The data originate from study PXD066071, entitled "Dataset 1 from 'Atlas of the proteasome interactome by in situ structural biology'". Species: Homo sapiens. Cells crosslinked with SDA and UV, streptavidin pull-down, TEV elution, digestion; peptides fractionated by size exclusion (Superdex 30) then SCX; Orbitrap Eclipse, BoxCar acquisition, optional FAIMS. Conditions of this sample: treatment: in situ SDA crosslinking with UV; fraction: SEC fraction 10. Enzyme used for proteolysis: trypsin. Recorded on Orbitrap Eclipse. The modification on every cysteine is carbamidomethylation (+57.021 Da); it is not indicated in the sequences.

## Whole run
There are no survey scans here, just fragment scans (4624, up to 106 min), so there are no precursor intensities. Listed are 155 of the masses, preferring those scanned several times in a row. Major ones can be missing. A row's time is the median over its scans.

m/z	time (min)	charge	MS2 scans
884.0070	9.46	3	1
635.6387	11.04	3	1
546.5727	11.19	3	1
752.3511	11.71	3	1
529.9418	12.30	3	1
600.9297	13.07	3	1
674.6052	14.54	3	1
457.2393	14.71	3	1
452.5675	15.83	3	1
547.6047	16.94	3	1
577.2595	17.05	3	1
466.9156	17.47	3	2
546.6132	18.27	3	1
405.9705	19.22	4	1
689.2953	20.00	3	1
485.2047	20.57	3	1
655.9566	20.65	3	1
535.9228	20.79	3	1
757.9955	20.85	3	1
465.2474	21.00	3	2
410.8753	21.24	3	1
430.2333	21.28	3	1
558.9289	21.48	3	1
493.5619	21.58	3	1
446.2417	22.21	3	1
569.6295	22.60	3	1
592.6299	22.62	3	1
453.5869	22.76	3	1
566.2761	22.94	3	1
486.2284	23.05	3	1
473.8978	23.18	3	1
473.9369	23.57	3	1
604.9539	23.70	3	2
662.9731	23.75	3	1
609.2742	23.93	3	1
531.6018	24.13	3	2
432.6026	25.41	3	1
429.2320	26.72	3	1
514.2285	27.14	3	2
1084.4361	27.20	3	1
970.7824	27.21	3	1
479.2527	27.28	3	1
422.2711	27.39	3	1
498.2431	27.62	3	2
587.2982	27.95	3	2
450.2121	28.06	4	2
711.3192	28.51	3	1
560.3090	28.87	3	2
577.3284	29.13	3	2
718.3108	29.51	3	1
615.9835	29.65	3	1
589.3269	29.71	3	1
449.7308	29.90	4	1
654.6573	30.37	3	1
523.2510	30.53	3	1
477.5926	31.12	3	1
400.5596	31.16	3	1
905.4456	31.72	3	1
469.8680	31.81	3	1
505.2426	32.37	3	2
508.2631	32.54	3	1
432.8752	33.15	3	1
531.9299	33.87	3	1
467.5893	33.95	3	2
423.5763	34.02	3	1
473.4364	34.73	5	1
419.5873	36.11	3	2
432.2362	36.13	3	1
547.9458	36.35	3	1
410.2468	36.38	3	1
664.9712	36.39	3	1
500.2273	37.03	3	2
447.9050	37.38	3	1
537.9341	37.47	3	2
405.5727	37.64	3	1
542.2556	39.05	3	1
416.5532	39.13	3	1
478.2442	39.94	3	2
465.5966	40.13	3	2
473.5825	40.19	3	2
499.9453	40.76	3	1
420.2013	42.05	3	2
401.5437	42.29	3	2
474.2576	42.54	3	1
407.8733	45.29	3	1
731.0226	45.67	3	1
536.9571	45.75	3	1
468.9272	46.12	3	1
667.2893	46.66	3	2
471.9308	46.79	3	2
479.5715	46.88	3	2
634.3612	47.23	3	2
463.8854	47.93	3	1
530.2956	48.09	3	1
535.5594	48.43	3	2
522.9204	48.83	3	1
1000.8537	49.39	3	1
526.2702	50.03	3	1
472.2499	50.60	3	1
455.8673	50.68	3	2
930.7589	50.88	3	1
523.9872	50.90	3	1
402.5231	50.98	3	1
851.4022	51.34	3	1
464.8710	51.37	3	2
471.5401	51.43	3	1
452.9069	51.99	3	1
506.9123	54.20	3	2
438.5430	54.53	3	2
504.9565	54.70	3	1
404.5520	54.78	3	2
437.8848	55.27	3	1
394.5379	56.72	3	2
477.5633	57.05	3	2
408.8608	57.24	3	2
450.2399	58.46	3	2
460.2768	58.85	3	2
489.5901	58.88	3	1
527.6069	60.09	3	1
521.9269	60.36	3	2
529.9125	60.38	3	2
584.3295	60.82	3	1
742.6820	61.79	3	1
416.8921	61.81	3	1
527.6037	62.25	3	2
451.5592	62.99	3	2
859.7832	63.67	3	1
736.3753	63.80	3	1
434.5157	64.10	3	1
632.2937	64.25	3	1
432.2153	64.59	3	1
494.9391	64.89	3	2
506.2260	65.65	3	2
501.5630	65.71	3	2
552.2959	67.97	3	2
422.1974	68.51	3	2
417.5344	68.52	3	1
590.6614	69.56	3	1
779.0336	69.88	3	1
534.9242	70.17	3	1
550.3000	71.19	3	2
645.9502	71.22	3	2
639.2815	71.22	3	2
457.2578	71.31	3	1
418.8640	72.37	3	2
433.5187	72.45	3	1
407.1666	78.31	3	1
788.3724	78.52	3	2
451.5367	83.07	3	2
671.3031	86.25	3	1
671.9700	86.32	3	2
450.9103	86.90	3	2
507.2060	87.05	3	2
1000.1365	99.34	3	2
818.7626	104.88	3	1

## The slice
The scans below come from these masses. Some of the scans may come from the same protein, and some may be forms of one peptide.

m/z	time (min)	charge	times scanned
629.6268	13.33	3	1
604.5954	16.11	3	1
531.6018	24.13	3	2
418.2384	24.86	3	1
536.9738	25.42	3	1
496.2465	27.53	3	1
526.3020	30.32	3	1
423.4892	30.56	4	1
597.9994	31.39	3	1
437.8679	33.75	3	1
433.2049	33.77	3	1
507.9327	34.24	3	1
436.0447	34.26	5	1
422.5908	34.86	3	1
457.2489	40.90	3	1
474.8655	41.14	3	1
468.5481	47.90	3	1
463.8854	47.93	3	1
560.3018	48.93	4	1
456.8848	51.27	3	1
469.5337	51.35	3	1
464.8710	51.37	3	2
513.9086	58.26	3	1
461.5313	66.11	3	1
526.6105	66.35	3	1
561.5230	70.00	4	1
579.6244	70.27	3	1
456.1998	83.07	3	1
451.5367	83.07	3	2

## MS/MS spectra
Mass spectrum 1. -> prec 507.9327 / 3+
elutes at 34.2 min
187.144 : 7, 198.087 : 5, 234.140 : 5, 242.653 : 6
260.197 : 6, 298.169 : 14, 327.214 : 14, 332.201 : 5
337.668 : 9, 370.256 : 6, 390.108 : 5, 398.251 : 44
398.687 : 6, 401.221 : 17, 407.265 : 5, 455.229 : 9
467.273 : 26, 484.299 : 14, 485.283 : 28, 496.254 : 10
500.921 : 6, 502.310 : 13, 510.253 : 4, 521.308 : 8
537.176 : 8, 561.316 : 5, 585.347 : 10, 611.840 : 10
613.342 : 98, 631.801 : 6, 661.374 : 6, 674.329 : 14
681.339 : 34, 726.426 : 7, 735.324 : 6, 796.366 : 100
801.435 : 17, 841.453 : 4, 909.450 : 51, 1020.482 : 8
Shortlist:
#1 RAVASQLDCNFLK (99%)
Assigned peaks: b5-H2O^2 234.14; y2 260.20; b6-H2O^2 298.17; b3 327.21; a4 370.26; internal DCN 390.11; b4 398.25; y6^2 398.69; y3 407.27; y7^2 455.23; b5-H2O 467.27; b5 485.28; y8-H2O^2 510.25; y4 521.31; internal DCNF 537.18; a6 585.35; b6 613.34; b11^2 631.80; y5 681.34; b7 726.43; y6 796.37; b8 841.45; y7 909.45; y8-NH3 1020.48

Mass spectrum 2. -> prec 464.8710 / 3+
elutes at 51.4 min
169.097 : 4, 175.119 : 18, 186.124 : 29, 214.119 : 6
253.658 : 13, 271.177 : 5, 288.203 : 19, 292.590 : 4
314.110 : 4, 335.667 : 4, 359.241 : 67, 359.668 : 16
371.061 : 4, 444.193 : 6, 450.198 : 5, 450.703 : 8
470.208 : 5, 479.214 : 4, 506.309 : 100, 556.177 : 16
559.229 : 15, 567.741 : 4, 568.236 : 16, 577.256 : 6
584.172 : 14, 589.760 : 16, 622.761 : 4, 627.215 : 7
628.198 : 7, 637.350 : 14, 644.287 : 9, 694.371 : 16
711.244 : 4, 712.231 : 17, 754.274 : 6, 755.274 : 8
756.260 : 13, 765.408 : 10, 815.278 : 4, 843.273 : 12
Shortlist:
#1 NVCTEAGMFAIR plus an aluminium ion in place of three protons (+23.958 Da), site not determined (90%)
Assigned peaks: y1 175.12; a2 186.12; b2 214.12; y4^2 253.66; y2-NH3 271.18; y2 288.20; y3 359.24; y8-H2O^2 450.70; y4 506.31; b5 628.20; y5 637.35; y6 694.37; b7 756.26; y7 765.41

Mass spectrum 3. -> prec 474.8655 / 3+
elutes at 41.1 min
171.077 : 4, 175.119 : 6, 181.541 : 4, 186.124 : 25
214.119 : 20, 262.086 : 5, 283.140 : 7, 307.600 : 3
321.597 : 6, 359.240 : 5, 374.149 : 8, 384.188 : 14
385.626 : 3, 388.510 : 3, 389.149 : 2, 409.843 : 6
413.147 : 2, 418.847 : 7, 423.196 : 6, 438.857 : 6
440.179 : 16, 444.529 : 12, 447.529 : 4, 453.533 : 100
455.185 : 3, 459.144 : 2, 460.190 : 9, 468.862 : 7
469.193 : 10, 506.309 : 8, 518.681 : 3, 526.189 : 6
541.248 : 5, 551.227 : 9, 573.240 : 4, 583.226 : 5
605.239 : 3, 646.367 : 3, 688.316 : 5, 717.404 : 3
Shortlist:
#1 NVCTEAGM[Oxidation]FAIR and a calcium ion in place of two protons (+37.947 Da), position not fixed by the fragments (40%)
Assigned peaks: y1 175.12; a2 186.12; b2 214.12; y3 359.24; b3 374.15; p-CH4SO^3 453.53; p-H2O^3 468.86; p-NH3^3 469.19; y4 506.31; y10-CH4SO^2 573.24; y10^2 605.24; y6-CH4SO 646.37; y7-CH4SO 717.40

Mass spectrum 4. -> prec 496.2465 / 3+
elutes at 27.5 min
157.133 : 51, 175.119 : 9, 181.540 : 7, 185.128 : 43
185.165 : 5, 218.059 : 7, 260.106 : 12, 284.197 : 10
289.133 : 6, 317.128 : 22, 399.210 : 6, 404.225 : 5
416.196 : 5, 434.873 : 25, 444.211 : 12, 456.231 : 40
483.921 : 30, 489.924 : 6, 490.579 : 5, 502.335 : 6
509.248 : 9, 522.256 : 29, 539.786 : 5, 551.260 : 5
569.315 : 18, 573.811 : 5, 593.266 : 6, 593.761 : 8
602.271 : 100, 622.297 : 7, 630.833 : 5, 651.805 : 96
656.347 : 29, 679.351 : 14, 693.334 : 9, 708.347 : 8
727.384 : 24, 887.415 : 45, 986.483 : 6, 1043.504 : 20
Shortlist:
#1 ALVCGVCASLGSHR (99%)
Assigned peaks: a2 157.13; y1 175.12; b2 185.13; internal CG 218.06; internal VC 260.11; b3 284.20; internal VCG 317.13; y3 399.21; internal VCGV 416.20; y12^3 434.87; y8^2 444.21; y4 456.23; y10^2 522.26; y5 569.32; y11-H2O^2 593.27; y11-NH3^2 593.76; y11^2 602.27; y12^2 651.81; y6 656.35; y13^2 708.35; y7 727.38; y8 887.42; y9 986.48; y10 1043.50

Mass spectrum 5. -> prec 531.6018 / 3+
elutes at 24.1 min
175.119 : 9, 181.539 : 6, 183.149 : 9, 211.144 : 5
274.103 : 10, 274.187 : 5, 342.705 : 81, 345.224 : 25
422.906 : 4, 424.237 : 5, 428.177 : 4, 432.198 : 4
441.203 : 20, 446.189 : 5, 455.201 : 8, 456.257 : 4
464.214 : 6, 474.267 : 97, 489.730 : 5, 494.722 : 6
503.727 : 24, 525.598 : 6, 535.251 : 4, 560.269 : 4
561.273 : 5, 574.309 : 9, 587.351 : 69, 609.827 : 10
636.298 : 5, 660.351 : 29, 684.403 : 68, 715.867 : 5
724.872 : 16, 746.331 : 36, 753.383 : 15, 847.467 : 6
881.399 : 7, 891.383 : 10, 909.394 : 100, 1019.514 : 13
Shortlist:
#1 SGETAKGDYPLEAVR (99%)
Assigned peaks: y1 175.12; internal PL-CO 183.15; internal PL 211.14; b3 274.10; y2 274.19; y6^2 342.71; y3 345.22; y7^2 424.24; b5-H2O 428.18; b5 446.19; b9^2 455.20; y4-H2O 456.26; internal KGDY 464.21; y4 474.27; b10-H2O^2 494.72; b10^2 503.73; p-H2O^3 525.60; b11^2 560.27; y10^2 574.31; y5 587.35; y11^2 609.83; y12^2 660.35; y6 684.40; y13-H2O^2 715.87; y13^2 724.87; b8 746.33; y14^2 753.38; y7 847.47; a9 881.40; b9-H2O 891.38; b9 909.39; y9 1019.51

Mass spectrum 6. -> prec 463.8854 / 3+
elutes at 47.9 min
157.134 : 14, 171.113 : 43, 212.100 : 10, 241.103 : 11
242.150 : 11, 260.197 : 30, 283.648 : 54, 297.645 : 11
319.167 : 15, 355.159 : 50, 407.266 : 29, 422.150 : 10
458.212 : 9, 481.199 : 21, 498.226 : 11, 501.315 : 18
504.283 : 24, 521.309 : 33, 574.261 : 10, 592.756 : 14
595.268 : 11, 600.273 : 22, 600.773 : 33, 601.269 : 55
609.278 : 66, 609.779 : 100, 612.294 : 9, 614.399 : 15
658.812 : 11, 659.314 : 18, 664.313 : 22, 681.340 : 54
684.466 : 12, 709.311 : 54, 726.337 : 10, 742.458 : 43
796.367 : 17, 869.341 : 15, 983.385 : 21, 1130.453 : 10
Shortlist: none found

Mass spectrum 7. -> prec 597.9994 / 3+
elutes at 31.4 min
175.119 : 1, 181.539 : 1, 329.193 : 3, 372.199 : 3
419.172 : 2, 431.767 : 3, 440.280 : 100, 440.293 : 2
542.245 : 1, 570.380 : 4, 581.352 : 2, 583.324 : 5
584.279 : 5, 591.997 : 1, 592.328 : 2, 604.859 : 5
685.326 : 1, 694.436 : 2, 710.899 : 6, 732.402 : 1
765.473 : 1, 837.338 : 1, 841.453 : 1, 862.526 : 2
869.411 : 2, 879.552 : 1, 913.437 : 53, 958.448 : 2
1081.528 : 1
Shortlist:
#1 TNRPDTLDPALLRPGR (90%)
Assigned peaks: y1 175.12; y3 329.19; b3 372.20; y8-NH3^2 431.77; y8^2 440.28; internal PDTLD 542.25; y5-NH3 581.35; b5 584.28; p-H2O^3 592.00; p-NH3^3 592.33; y11^2 604.86; b6 685.33; y6-NH3 694.44; y13^2 710.90; b13^2 732.40; y7-NH3 765.47; y8-NH3 862.53; y8 879.55; b8 913.44; b10 1081.53

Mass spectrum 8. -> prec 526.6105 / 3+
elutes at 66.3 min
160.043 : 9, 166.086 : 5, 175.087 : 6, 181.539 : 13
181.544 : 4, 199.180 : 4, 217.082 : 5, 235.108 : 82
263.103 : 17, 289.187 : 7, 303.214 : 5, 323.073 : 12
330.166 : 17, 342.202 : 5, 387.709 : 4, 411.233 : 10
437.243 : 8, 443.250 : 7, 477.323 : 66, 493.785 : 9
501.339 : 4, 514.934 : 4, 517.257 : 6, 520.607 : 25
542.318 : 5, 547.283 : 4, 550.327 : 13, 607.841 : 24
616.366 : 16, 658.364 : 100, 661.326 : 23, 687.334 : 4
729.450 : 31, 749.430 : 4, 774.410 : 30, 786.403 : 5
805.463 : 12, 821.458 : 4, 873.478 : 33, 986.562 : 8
Shortlist:
#1 DFTDLIVINEDRK (99%)
Assigned peaks: internal TD 217.08; a2 235.11; b2 263.10; y2 303.21; internal TDL 330.17; internal DLI 342.20; y6^2 387.71; y7^2 437.24; internal TDLI 443.25; y8^2 493.79; p-H2O^3 520.61; y4 547.28; y9^2 550.33; y10^2 607.84; y11^2 658.36; y5 661.33; b6-H2O 687.33; y6 774.41; b7-H2O 786.40; y7 873.48; y8 986.56

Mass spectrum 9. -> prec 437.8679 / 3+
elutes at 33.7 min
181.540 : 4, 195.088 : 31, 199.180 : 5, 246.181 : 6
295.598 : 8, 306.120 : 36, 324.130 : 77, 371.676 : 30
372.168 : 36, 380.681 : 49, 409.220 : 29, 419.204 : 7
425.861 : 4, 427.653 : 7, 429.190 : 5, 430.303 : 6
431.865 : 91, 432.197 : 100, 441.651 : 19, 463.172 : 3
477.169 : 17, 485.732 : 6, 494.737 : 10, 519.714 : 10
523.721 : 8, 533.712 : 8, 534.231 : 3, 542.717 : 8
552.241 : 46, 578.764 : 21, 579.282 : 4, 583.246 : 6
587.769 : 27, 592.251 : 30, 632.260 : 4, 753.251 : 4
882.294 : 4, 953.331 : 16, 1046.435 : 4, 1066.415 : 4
Shortlist:
#1 HGEIDYEAIVK with a calcium ion in place of two protons (+37.947 Da); the site is not settled (90%)
Assigned peaks: b2 195.09; y2 246.18; b3-H2O 306.12; b3 324.13; y6-H2O^2 371.68; y6-NH3^2 372.17; y6^2 380.68; b4-H2O 419.20; y7-H2O^2 429.19; y4 430.30; p-H2O^3 431.87; p-NH3^3 432.20; b7^2 441.65; b8^2 477.17; y8-H2O^2 485.73; y8^2 494.74; b9^2 533.71; b5-H2O 534.23; b5 552.24; y10-H2O^2 578.76; y5-H2O 579.28; b10^2 583.25; y10^2 587.77; b7 882.29; b8 953.33; b9 1066.42

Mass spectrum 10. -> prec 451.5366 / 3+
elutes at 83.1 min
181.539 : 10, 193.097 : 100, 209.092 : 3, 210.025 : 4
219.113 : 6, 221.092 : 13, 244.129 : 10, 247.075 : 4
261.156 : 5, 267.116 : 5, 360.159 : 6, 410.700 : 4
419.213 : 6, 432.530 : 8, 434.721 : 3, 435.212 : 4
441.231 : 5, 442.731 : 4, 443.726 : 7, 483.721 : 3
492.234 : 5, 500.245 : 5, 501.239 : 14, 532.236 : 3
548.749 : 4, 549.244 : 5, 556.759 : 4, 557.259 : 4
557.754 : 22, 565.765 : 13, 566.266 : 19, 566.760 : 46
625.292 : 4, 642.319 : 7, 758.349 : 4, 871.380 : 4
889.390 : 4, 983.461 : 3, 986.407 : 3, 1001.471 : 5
Shortlist: no confident match

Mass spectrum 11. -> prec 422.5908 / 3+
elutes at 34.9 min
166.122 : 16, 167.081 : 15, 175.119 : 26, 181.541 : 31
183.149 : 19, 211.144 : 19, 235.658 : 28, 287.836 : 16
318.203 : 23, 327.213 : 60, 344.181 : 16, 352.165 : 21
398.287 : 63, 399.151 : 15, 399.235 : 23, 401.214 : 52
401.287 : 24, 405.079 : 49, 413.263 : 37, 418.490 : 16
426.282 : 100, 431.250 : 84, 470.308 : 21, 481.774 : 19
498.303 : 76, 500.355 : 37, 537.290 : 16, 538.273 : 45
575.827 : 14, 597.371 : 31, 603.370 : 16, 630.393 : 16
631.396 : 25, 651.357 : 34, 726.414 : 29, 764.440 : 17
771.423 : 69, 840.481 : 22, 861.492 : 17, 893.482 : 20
Shortlist:
#1 RIGVPS[Dehydrated]ATEIIK (35%)
Assigned peaks: b3 327.21; internal TEI 344.18; a4 398.29; b4 426.28; y5 603.37; b8 764.44; y8 840.48; b9 893.48

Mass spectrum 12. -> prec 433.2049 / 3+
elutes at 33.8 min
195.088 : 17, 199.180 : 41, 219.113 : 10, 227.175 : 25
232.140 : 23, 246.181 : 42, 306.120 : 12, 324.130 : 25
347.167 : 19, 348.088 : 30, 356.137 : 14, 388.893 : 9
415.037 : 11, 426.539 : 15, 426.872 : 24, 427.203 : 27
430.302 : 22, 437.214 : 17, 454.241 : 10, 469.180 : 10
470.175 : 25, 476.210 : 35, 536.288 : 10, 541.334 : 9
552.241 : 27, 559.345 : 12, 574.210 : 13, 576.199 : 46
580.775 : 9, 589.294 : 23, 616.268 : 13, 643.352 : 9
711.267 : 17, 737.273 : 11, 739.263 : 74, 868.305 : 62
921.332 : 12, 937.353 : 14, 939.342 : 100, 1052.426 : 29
Compared with scan 9, the neutral mass is about 13.99 Da lighter. Shared peaks include that scan's b2, b3, y2 and y4. Shifted by that mass, divided by the ion's charge: that scan's b7 to 868.31, b8 to 939.34, b8^2 to 470.18, b9 to 1052.43, y10^2 to 580.78.
Shortlist:
#1 HGEIDYEAIVK with an aluminium ion in place of three protons (+23.958 Da) (unlocalised) (90%)
Assigned peaks: b2 195.09; b4^2 219.11; y2 246.18; b3-H2O 306.12; b3 324.13; p-H2O^3 427.20; y4 430.30; b4 437.21; b8^2 470.18; y5-H2O 541.33; y5 559.35; b5 576.20; y10^2 580.78; a6 711.27; b6 739.26; b7 868.31; b8-H2O 921.33; b8 939.34; b9 1052.43

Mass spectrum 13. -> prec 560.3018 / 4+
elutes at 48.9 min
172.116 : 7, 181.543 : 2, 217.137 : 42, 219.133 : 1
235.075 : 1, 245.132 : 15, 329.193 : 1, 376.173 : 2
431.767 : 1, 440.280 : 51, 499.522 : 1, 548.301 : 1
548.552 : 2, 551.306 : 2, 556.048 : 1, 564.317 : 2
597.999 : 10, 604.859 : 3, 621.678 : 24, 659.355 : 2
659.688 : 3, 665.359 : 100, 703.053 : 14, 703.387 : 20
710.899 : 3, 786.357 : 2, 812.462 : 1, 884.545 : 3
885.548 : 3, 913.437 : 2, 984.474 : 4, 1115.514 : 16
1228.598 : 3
Relative to scan 7, the neutral mass is about 446.20 Da heavier. Shared peaks include that scan's y3, y8^2, y11^2 and y13^2.
Shortlist:
#1 MIMATNRPDTLDPALLRPGR (90%)
Assigned peaks: a2 217.14; b2 245.13; y3 329.19; b3 376.17; y8-NH3^2 431.77; y8^2 440.28; p-NH3^4 556.05; y15^3 564.32; y16^3 598.00; y11^2 604.86; y17^3 621.68; y18^3 665.36; y19^3 703.05; y19^3 13C 703.39; y13^2 710.90

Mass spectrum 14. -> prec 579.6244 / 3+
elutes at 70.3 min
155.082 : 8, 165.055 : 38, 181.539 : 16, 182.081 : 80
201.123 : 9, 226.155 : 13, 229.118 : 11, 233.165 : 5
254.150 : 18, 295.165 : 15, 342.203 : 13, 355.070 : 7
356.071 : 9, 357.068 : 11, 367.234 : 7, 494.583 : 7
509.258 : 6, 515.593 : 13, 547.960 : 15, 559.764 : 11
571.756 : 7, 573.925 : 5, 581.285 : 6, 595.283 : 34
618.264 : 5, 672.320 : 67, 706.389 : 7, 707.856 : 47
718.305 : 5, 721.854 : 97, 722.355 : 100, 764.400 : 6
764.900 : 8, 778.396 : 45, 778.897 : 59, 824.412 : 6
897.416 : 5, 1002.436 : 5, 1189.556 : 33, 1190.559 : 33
Shortlist:
#1 DLLVHWCHGAPGVIY (99%)
Assigned peaks: internal PG 155.08; y1 182.08; a2 201.12; b2 229.12; internal PGV 254.15; y2 295.17; b3 342.20; internal PGVI 367.23; b9^2 559.76; b10^2 595.28; b12^2 672.32; b13^2 721.85; b13^2 13C 722.36; b14^2 778.40; b14^2 13C 778.90; b10 1189.56; b10 13C 1190.56

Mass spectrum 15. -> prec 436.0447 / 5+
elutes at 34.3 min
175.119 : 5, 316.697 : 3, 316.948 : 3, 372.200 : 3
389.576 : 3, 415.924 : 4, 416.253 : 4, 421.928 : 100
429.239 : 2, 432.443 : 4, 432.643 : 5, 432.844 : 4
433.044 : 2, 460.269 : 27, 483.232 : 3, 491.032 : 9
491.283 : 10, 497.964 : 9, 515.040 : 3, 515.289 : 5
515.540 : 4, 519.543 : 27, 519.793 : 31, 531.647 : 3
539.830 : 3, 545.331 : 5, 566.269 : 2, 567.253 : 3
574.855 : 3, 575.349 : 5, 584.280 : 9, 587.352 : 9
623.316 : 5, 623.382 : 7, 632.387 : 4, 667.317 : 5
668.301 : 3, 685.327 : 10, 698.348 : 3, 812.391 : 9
Compared with scan 7, the neutral mass is about 384.21 Da heavier. Recurring here: scan 7's b3, b5, b6 and y1. Moved by the same mass, divided by the ion's charge: scan 7's y8^2 to 632.39 (y11^2 here).
Shortlist:
#1 TNRPDTLDPALLRPGRLDR (90%)
Assigned peaks: y1 175.12; b3 372.20; y10^3 389.58; y11^3 421.93; p-H2O^5 432.44; p-NH3^5 432.64; p-NH3^5 13C 432.84; p-NH3^5 13C2 433.04; y12^3 460.27; internal NRPD 483.23; y13^3 497.96; y14^3 531.65; y9-NH3^2 539.83; b5-H2O 566.27; b5-NH3 567.25; y10-H2O^2 574.86; y10-NH3^2 575.35; b5 584.28; y11-H2O^2 623.38; y11^2 632.39; b6-H2O 667.32; b6-NH3 668.30; b6 685.33

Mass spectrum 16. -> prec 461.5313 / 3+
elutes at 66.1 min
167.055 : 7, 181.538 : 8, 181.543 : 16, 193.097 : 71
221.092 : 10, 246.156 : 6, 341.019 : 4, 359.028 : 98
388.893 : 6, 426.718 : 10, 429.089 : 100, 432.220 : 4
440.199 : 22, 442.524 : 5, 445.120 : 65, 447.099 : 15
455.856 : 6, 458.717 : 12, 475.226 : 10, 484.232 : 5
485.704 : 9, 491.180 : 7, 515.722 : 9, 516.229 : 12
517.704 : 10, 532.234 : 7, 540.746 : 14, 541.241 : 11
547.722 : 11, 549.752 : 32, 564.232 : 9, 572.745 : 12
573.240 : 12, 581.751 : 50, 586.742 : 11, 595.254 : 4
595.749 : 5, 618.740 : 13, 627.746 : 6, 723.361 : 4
Shortlist: none found

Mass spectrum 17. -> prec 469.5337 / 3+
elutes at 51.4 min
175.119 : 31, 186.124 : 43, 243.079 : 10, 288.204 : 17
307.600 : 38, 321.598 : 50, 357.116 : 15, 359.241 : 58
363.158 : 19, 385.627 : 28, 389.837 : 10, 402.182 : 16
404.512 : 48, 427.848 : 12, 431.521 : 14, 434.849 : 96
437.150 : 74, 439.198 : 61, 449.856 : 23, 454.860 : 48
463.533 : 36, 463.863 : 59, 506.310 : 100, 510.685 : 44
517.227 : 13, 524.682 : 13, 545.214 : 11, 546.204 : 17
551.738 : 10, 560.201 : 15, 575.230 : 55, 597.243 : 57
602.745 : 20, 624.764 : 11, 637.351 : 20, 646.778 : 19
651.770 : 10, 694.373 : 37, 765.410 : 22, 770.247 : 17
Relative to scan 2, the neutral mass is about 13.99 Da heavier. The peaks in common include scan 2's y1, y2, y3, y4, y5, y6 and y7. Shifted by that mass: that scan's b7 to 770.25.
Shortlist:
#1 NVCTEAGMFAIR + a calcium ion in place of two protons (+37.947 Da) (site open) (90%)
Assigned peaks: y1 175.12; a2 186.12; y2 288.20; y3 359.24; y11^3 431.52; p-H2O^3 463.53; p-NH3^3 463.86; y4 506.31; y9^2 517.23; y10^2 597.24; y5 637.35; y11^2 646.78; y6 694.37; y7 765.41; b7 770.25

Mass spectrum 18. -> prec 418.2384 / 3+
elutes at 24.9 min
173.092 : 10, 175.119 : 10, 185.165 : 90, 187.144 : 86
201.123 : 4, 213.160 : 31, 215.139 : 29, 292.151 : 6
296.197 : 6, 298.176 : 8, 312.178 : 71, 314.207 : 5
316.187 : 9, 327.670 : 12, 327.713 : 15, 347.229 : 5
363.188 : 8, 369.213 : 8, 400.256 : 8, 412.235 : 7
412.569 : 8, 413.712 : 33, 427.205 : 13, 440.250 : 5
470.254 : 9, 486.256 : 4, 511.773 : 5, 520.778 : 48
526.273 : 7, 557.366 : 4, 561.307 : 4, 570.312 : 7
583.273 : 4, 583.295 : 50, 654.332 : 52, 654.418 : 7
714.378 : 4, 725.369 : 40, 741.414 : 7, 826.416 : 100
Shortlist:
#1 LVTITAAGVDHR (99%)
Assigned peaks: internal TA 173.09; y1 175.12; a2 185.17; internal TI-CO 187.14; internal VT 201.12; b2 213.16; internal TI 215.14; y5^2 292.15; b3-H2O 296.20; internal TIT-H2O 298.18; y2 312.18; b3 314.21; internal TIT 316.19; y6^2 327.67; y7^2 363.19; p-H2O^3 412.24; p-H2O^3 13C 412.57; y8^2 413.71; y3 427.21; y9^2 470.25; y10-H2O^2 511.77; y10^2 520.78; y4 526.27; y11-H2O^2 561.31; y11^2 570.31; y5 583.30; y6 654.33; y7 725.37; y8 826.42

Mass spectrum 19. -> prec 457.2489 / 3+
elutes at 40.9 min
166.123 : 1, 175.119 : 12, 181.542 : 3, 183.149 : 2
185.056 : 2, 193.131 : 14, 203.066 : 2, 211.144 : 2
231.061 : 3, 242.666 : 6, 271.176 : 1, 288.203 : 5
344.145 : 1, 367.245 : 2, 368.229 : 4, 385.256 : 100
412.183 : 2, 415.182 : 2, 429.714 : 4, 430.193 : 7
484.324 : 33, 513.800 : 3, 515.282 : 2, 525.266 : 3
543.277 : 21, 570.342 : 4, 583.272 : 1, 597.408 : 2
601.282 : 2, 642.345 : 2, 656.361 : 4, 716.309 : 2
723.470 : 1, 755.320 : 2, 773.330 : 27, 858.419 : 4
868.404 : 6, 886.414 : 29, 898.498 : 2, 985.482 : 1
Shortlist:
#1 DDIKEDGIVPLR (99%)
Assigned peaks: y1 175.12; internal PL-CO 183.15; y3^2 193.13; a2 203.07; internal PL 211.14; b2 231.06; y4^2 242.67; y2-NH3 271.18; y2 288.20; b3 344.15; y3-H2O 367.25; y3-NH3 368.23; y3 385.26; internal EDGI 415.18; internal KEDG 430.19; y4 484.32; y9^2 513.80; y10^2 570.34; b5-H2O 583.27; y5 597.41; b5 601.28; b6 716.31; b7-H2O 755.32; b7 773.33; a8 858.42; b8-H2O 868.40; b8 886.41; y8 898.50; b9 985.48

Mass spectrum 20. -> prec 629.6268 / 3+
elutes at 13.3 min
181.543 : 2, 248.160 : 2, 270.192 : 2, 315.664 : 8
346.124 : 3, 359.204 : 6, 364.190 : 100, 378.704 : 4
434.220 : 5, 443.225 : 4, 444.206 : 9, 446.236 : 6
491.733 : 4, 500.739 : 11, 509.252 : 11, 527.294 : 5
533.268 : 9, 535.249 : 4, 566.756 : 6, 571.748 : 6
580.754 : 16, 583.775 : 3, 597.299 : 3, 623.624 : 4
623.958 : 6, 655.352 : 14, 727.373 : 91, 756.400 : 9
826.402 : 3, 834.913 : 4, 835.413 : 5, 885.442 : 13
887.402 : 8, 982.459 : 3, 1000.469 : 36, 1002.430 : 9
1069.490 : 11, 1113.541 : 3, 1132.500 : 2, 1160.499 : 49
Shortlist:
#1 IRQEQTEDCPPSSPSR (99%)
Assigned peaks: b2 270.19; y6^2 315.66; internal TED 346.12; y3 359.20; y7^2 364.19; b6^2 378.70; b7-H2O^2 434.22; b7^2 443.23; y8^2 444.21; y4 446.24; b8-H2O^2 491.73; b8^2 500.74; b4 527.29; y5 533.27; b9-H2O^2 571.75; b9^2 580.75; p-H2O^3 623.62; p-NH3^3 623.96; b5 655.35; y7 727.37; b6 756.40; b7 885.44; y8 887.40; b8-H2O 982.46; b8 1000.47; y9 1002.43; a9 1132.50; b9 1160.50

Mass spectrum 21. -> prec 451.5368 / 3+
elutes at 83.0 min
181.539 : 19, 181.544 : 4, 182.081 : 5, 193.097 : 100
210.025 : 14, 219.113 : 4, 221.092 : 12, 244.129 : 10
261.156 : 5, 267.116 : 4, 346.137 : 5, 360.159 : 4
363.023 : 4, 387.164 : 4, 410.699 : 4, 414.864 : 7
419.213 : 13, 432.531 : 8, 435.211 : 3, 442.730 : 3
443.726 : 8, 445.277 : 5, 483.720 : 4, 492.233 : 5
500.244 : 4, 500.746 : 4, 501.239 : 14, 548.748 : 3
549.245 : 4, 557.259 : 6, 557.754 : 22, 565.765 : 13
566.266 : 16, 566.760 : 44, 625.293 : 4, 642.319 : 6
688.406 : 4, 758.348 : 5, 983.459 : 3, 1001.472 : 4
Shortlist: unidentified

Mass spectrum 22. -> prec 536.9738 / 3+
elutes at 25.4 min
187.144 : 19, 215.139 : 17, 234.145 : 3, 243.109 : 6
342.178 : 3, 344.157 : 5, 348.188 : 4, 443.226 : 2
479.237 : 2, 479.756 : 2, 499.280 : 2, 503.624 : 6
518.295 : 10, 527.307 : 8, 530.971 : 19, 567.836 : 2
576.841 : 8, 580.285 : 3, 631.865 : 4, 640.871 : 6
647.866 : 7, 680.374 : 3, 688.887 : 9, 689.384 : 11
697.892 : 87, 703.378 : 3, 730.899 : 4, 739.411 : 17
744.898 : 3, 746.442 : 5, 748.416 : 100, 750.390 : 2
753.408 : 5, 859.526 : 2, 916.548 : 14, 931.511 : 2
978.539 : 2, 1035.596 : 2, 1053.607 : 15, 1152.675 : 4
Shortlist:
#1 LTPYTVVLHGPAGVGK (55%)
Assigned peaks: a2 187.14; b2 215.14; y15^3 499.28; p-H2O^3 530.97; y12^2 567.84; y14-H2O^2 688.89; y14-NH3^2 689.38; y14^2 697.89; y15-H2O^2 739.41; y15^2 748.42

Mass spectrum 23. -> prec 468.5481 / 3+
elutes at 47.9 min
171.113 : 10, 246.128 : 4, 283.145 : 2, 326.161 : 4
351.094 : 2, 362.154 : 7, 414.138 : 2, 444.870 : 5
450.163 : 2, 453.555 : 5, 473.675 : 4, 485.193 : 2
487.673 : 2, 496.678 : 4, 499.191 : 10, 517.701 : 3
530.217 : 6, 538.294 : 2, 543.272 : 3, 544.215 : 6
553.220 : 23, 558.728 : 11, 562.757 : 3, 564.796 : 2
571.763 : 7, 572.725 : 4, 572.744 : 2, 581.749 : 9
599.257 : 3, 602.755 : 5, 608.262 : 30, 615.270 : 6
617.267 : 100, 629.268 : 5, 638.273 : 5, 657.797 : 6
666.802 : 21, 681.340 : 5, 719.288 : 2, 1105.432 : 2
Shortlist:
#1 AVASQLDCNFLK with a calcium ion in place of two protons (+37.947 Da); the site is not settled (40%)
Assigned peaks: b2 171.11; y11^3 444.87; y9-H2O^2 572.74; y9^2 581.75; y10-H2O^2 608.26; y10^2 617.27; y11-H2O^2 657.80; y11^2 666.80; y5 681.34

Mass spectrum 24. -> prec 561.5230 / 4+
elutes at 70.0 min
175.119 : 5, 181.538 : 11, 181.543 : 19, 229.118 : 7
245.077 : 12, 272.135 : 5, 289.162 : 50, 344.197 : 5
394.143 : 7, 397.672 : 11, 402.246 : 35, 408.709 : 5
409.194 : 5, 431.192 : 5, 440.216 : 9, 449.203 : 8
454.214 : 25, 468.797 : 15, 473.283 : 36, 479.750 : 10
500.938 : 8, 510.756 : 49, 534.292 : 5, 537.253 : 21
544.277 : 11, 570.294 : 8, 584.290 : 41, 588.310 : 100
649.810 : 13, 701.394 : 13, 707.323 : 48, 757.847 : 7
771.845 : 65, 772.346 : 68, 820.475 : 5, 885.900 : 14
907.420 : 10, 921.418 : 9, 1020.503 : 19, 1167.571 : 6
Shortlist:
#1 RDHQPCIIFMDEIDAIGGR (99%)
Assigned peaks: y1 175.12; internal ID 229.12; internal DE 245.08; b2 272.14; y3 289.16; internal FMD 394.14; b6^2 397.67; y4 402.25; b3 409.19; b7^2 454.21; y5 473.28; b8^2 510.76; b4 537.25; y6-H2O 570.29; b9^2 584.29; y6 588.31; b10^2 649.81; y7 701.39; b11^2 707.32; b12^2 771.85; b12^2 13C 772.35; b14^2 885.90; b7 907.42; b15^2 921.42; b8 1020.50; b9 1167.57

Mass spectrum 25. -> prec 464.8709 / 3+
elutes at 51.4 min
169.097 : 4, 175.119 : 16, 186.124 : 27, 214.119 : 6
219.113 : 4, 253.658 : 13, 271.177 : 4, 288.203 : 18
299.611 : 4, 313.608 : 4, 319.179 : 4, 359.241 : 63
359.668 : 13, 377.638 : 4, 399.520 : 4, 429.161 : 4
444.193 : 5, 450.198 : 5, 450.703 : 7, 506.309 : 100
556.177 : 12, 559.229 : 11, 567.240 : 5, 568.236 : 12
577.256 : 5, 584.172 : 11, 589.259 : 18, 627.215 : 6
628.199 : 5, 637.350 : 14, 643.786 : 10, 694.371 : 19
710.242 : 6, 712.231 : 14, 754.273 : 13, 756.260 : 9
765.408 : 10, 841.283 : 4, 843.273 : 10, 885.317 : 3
Same precursor as scan 2 and at about the same time. Recurring here: scan 2's y1, y2, y3, y4, y4^2, y5, y6 and y7.
Shortlist:
#1 NVCTEAGMFAIR with an aluminium ion in place of three protons (+23.958 Da); the site is not settled (90%)
Assigned peaks: y1 175.12; a2 186.12; b2 214.12; internal FA 219.11; y4^2 253.66; y2-NH3 271.18; y2 288.20; y5^2 319.18; y3 359.24; y8-H2O^2 450.70; y4 506.31; b5 628.20; y5 637.35; y6 694.37; b7 756.26; y7 765.41

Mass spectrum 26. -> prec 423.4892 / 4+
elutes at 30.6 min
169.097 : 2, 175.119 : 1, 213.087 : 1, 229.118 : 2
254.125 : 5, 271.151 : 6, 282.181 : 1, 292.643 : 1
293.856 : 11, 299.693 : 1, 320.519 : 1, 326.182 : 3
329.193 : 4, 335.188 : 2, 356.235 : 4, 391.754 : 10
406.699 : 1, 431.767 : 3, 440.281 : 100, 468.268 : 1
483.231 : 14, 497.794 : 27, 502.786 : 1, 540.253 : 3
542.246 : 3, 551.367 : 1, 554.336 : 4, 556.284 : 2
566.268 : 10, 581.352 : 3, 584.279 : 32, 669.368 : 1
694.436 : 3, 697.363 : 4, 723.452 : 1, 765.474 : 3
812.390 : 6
Relative to scan 7, the neutral mass is about 101.05 Da lighter. Recurring here: that scan's y1, y3 and y8^2. Shifted by that mass, divided by the ion's charge: that scan's b3 to 271.15 (b2 here), b5 to 483.23 (b4 here), b6 to 584.28 (b5 here), b8 to 812.39 (b7 here), y11^2 to 554.34 (y10^2 here).
Shortlist:
#1 NRPDTLDPALLRPGR (99%)
Assigned peaks: internal PA 169.10; y1 175.12; internal PD 213.09; internal LD 229.12; b2-NH3 254.13; b2 271.15; internal PAL 282.18; b5^2 292.64; y8^3 293.86; y5^2 299.69; y3 329.19; y6^2 356.24; y7^2 391.75; b7^2 406.70; y8-NH3^2 431.77; y8^2 440.28; y4-NH3 468.27; b4 483.23; y9^2 497.79; internal PDTLD 542.25; internal PALLR 551.37; y10^2 554.34; a5 556.28; b5-H2O 566.27; y5-NH3 581.35; b5 584.28; a6 669.37; y6-NH3 694.44; b6 697.36; y7-NH3 765.47; b7 812.39

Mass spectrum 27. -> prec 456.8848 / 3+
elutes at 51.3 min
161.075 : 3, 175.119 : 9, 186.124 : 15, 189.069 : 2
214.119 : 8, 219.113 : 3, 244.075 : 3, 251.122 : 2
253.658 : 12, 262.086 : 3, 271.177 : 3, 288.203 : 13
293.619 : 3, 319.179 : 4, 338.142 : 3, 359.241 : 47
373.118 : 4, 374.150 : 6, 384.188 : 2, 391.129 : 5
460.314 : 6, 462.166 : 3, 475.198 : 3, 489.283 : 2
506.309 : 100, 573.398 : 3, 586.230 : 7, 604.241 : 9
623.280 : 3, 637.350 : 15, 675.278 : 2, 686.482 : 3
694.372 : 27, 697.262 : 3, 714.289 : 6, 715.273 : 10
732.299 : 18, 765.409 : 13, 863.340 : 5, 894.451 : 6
Relative to scan 25, this peptide measures about 23.96 Da lighter. The peaks in common include scan 25's y2, y3, y4, y4^2, y5, y5^2, y6 and y7. Shifted by that mass: that scan's b5 to 604.24, b7 to 732.30.
Shortlist:
#1 NVCTEAGMFAIR (99%)
Assigned peaks: internal GM-CO 161.08; y1 175.12; a2 186.12; internal GM 189.07; b2 214.12; internal FA 219.11; internal CT-H2O 244.08; y4^2 253.66; internal CT 262.09; y2-NH3 271.18; y2 288.20; y5^2 319.18; y3 359.24; internal CTE-H2O 373.12; b3 374.15; internal CTE 391.13; internal CTEA 462.17; b4 475.20; y4-NH3 489.28; y4 506.31; b5-H2O 586.23; b5 604.24; y5 637.35; b6 675.28; y6 694.37; b7-H2O 714.29; b7-NH3 715.27; b7 732.30; y7 765.41; b8 863.34; y8 894.45

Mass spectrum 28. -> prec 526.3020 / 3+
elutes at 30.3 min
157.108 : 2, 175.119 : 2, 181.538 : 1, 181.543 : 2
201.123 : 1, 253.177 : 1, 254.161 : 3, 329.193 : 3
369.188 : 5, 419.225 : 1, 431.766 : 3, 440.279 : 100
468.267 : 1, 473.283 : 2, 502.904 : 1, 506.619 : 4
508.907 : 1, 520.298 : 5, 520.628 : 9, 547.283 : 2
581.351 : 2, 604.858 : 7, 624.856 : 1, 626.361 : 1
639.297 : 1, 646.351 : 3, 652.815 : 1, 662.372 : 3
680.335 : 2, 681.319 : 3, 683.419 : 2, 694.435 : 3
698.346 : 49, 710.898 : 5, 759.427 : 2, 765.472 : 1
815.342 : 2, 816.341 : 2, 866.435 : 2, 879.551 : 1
Relative to scan 26, the neutral mass is about 114.04 Da lighter. Shared peaks include scan 26's y1, y3 and y8^2. Shifted by that mass: that scan's b4 to 369.19 (b3 here), b7 to 698.35 (b6 here).
Shortlist:
#1 RPDTLDPALLRPGR (99%)
Assigned peaks: y1-H2O 157.11; y1 175.12; b2 254.16; y3 329.19; b3 369.19; y8-NH3^2 431.77; y8^2 440.28; y4-NH3 468.27; p-H2O^3 520.30; p-NH3^3 520.63; y5-NH3 581.35; y11^2 604.86; b11^2 624.86; internal PDTLDP 639.30; y12^2 662.37; b6-H2O 680.34; b6-NH3 681.32; y6-NH3 694.44; b6 698.35; y13^2 710.90; y7-NH3 765.47; b8 866.44; y8 879.55

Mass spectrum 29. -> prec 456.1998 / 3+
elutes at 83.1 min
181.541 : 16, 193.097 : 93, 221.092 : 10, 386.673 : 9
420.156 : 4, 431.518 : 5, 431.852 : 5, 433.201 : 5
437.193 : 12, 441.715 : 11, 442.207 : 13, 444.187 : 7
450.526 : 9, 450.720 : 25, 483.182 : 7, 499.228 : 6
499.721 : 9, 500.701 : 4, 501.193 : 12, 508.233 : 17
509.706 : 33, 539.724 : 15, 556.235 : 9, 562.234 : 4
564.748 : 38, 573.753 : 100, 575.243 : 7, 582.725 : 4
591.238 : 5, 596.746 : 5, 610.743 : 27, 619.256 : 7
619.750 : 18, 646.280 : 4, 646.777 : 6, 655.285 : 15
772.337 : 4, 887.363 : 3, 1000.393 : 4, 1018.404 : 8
Shortlist: unidentified

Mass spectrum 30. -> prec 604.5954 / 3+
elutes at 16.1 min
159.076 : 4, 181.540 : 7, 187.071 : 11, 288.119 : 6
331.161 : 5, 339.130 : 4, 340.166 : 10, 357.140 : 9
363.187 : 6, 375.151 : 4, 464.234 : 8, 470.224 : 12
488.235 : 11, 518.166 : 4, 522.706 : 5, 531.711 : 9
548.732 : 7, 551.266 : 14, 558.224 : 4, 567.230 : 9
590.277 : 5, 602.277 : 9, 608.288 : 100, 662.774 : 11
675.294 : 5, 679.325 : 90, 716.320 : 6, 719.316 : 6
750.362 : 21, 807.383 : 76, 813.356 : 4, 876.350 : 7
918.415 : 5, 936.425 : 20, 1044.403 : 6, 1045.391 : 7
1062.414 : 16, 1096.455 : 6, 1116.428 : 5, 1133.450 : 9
Shortlist:
#1 ADTSLNNCEGAAGSTSEK (99%)
Assigned peaks: a2 159.08; b2 187.07; b3 288.12; y7-H2O^2 331.16; y7^2 340.17; b4-H2O 357.14; y3 363.19; b4 375.15; y4 464.23; b5-H2O 470.22; b5 488.24; internal NNCE 518.17; y11^2 548.73; y5 551.27; y6-H2O 590.28; b6 602.28; y6 608.29; y13^2 662.77; y7 679.33; b7 716.32; y14^2 719.32; y8 750.36; y9 807.38; y16^2 813.36; b8 876.35; y10-H2O 918.42; y10 936.43; b10-H2O 1044.40; b10-NH3 1045.39; b10 1062.41; y11 1096.46; b11-NH3 1116.43; b11 1133.45

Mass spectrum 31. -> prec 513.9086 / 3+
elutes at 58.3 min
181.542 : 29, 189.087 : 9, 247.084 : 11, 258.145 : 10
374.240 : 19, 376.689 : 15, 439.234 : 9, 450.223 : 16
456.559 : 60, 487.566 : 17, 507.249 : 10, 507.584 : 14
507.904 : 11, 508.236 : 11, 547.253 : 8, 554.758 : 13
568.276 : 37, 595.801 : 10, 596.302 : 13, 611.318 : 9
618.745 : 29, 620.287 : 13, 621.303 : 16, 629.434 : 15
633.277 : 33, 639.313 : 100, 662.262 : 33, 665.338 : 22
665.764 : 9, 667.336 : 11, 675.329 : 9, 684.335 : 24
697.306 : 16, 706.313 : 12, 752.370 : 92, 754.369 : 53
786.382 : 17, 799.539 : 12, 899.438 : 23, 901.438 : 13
Shortlist:
#1 GDGPVQGIINFEQK, carrying a calcium ion in place of two protons (+37.947 Da) at an undetermined site (40%)
Assigned peaks: y2-NH3 258.15; y12^3 456.56; p-H2O^3 507.90; p-NH3^3 508.24; y12-H2O^2 675.33; y12^2 684.34

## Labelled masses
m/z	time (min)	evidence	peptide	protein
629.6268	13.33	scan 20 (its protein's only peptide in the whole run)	IRQEQTEDCPPSSPSR	PSMD6 (rests on one peptide)
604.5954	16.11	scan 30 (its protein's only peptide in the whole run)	ADTSLNNCEGAAGSTSEK	ZFAND5 (rests on one peptide)
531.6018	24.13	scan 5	SGETAKGDYPLEAVR	PKM
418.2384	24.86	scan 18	LVTITAAGVDHR	PSMB9
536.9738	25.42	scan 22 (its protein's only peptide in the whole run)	LTPYTVVLHGPAGVGK (uncertain)	NLRP7, if the peptide is right (rests on one peptide)
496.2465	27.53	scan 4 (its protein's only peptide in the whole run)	ALVCGVCASLGSHR	TRIM72 (rests on one peptide)
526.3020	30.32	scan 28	RPDTLDPALLRPGR	PSMC6
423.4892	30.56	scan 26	NRPDTLDPALLRPGR	PSMC6
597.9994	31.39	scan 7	TNRPDTLDPALLRPGR	PSMC6
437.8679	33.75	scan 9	HGEIDYEAIVK and a calcium ion in place of two protons (+37.947 Da), position not fixed by the fragments	PSMC6
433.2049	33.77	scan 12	HGEIDYEAIVK + an aluminium ion in place of three protons (+23.958 Da) (site open)	PSMC6
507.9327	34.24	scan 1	RAVASQLDCNFLK	PSMC6
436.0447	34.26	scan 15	TNRPDTLDPALLRPGRLDR	PSMC6
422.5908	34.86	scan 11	RIGVPS[Dehydrated]ATEIIK (only a guess)	DDX21, if the peptide is right
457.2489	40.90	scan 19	DDIKEDGIVPLR	TXNL1
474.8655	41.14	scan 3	NVCTEAGM[Oxidation]FAIR plus a calcium ion in place of two protons (+37.947 Da), site not determined (only a guess)	PSMC6, if the peptide is right
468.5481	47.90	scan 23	AVASQLDCNFLK with a calcium ion in place of two protons (+37.947 Da) (unlocalised) (only a guess)	PSMC6, if the peptide is right
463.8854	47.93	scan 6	unlabelled	-
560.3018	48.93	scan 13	MIMATNRPDTLDPALLRPGR	PSMC6
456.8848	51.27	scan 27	NVCTEAGMFAIR	PSMC6
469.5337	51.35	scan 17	NVCTEAGMFAIR, carrying a calcium ion in place of two protons (+37.947 Da) at an undetermined site	PSMC6
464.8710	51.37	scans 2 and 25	NVCTEAGMFAIR and an aluminium ion in place of three protons (+23.958 Da), position not fixed by the fragments	PSMC6
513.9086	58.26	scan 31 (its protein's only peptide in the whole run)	GDGPVQGIINFEQK with a calcium ion in place of two protons (+37.947 Da); the site is not settled (only a guess)	SOD1, if the peptide is right (rests on one peptide)
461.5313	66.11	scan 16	unlabelled	-
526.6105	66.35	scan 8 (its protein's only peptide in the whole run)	DFTDLIVINEDRK	RPF1 (rests on one peptide)
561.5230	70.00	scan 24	RDHQPCIIFMDEIDAIGGR	PSMC6
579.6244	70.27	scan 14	DLLVHWCHGAPGVIY	LANCL1
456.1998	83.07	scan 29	unlabelled	-
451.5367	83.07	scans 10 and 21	unlabelled	-

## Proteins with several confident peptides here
- Scans 1, 2, 7, 9, 12, 13, 15, 17, 24, 25, 26, 27 and 28: 9 peptides of 26S proteasome regulatory subunit 10B (PSMC6, P62333). These scans cover residues 185-197, 223-241, 275-297, 323-333 and 345-356 of its 389 residues. Scans 3 and 23 may belong here too.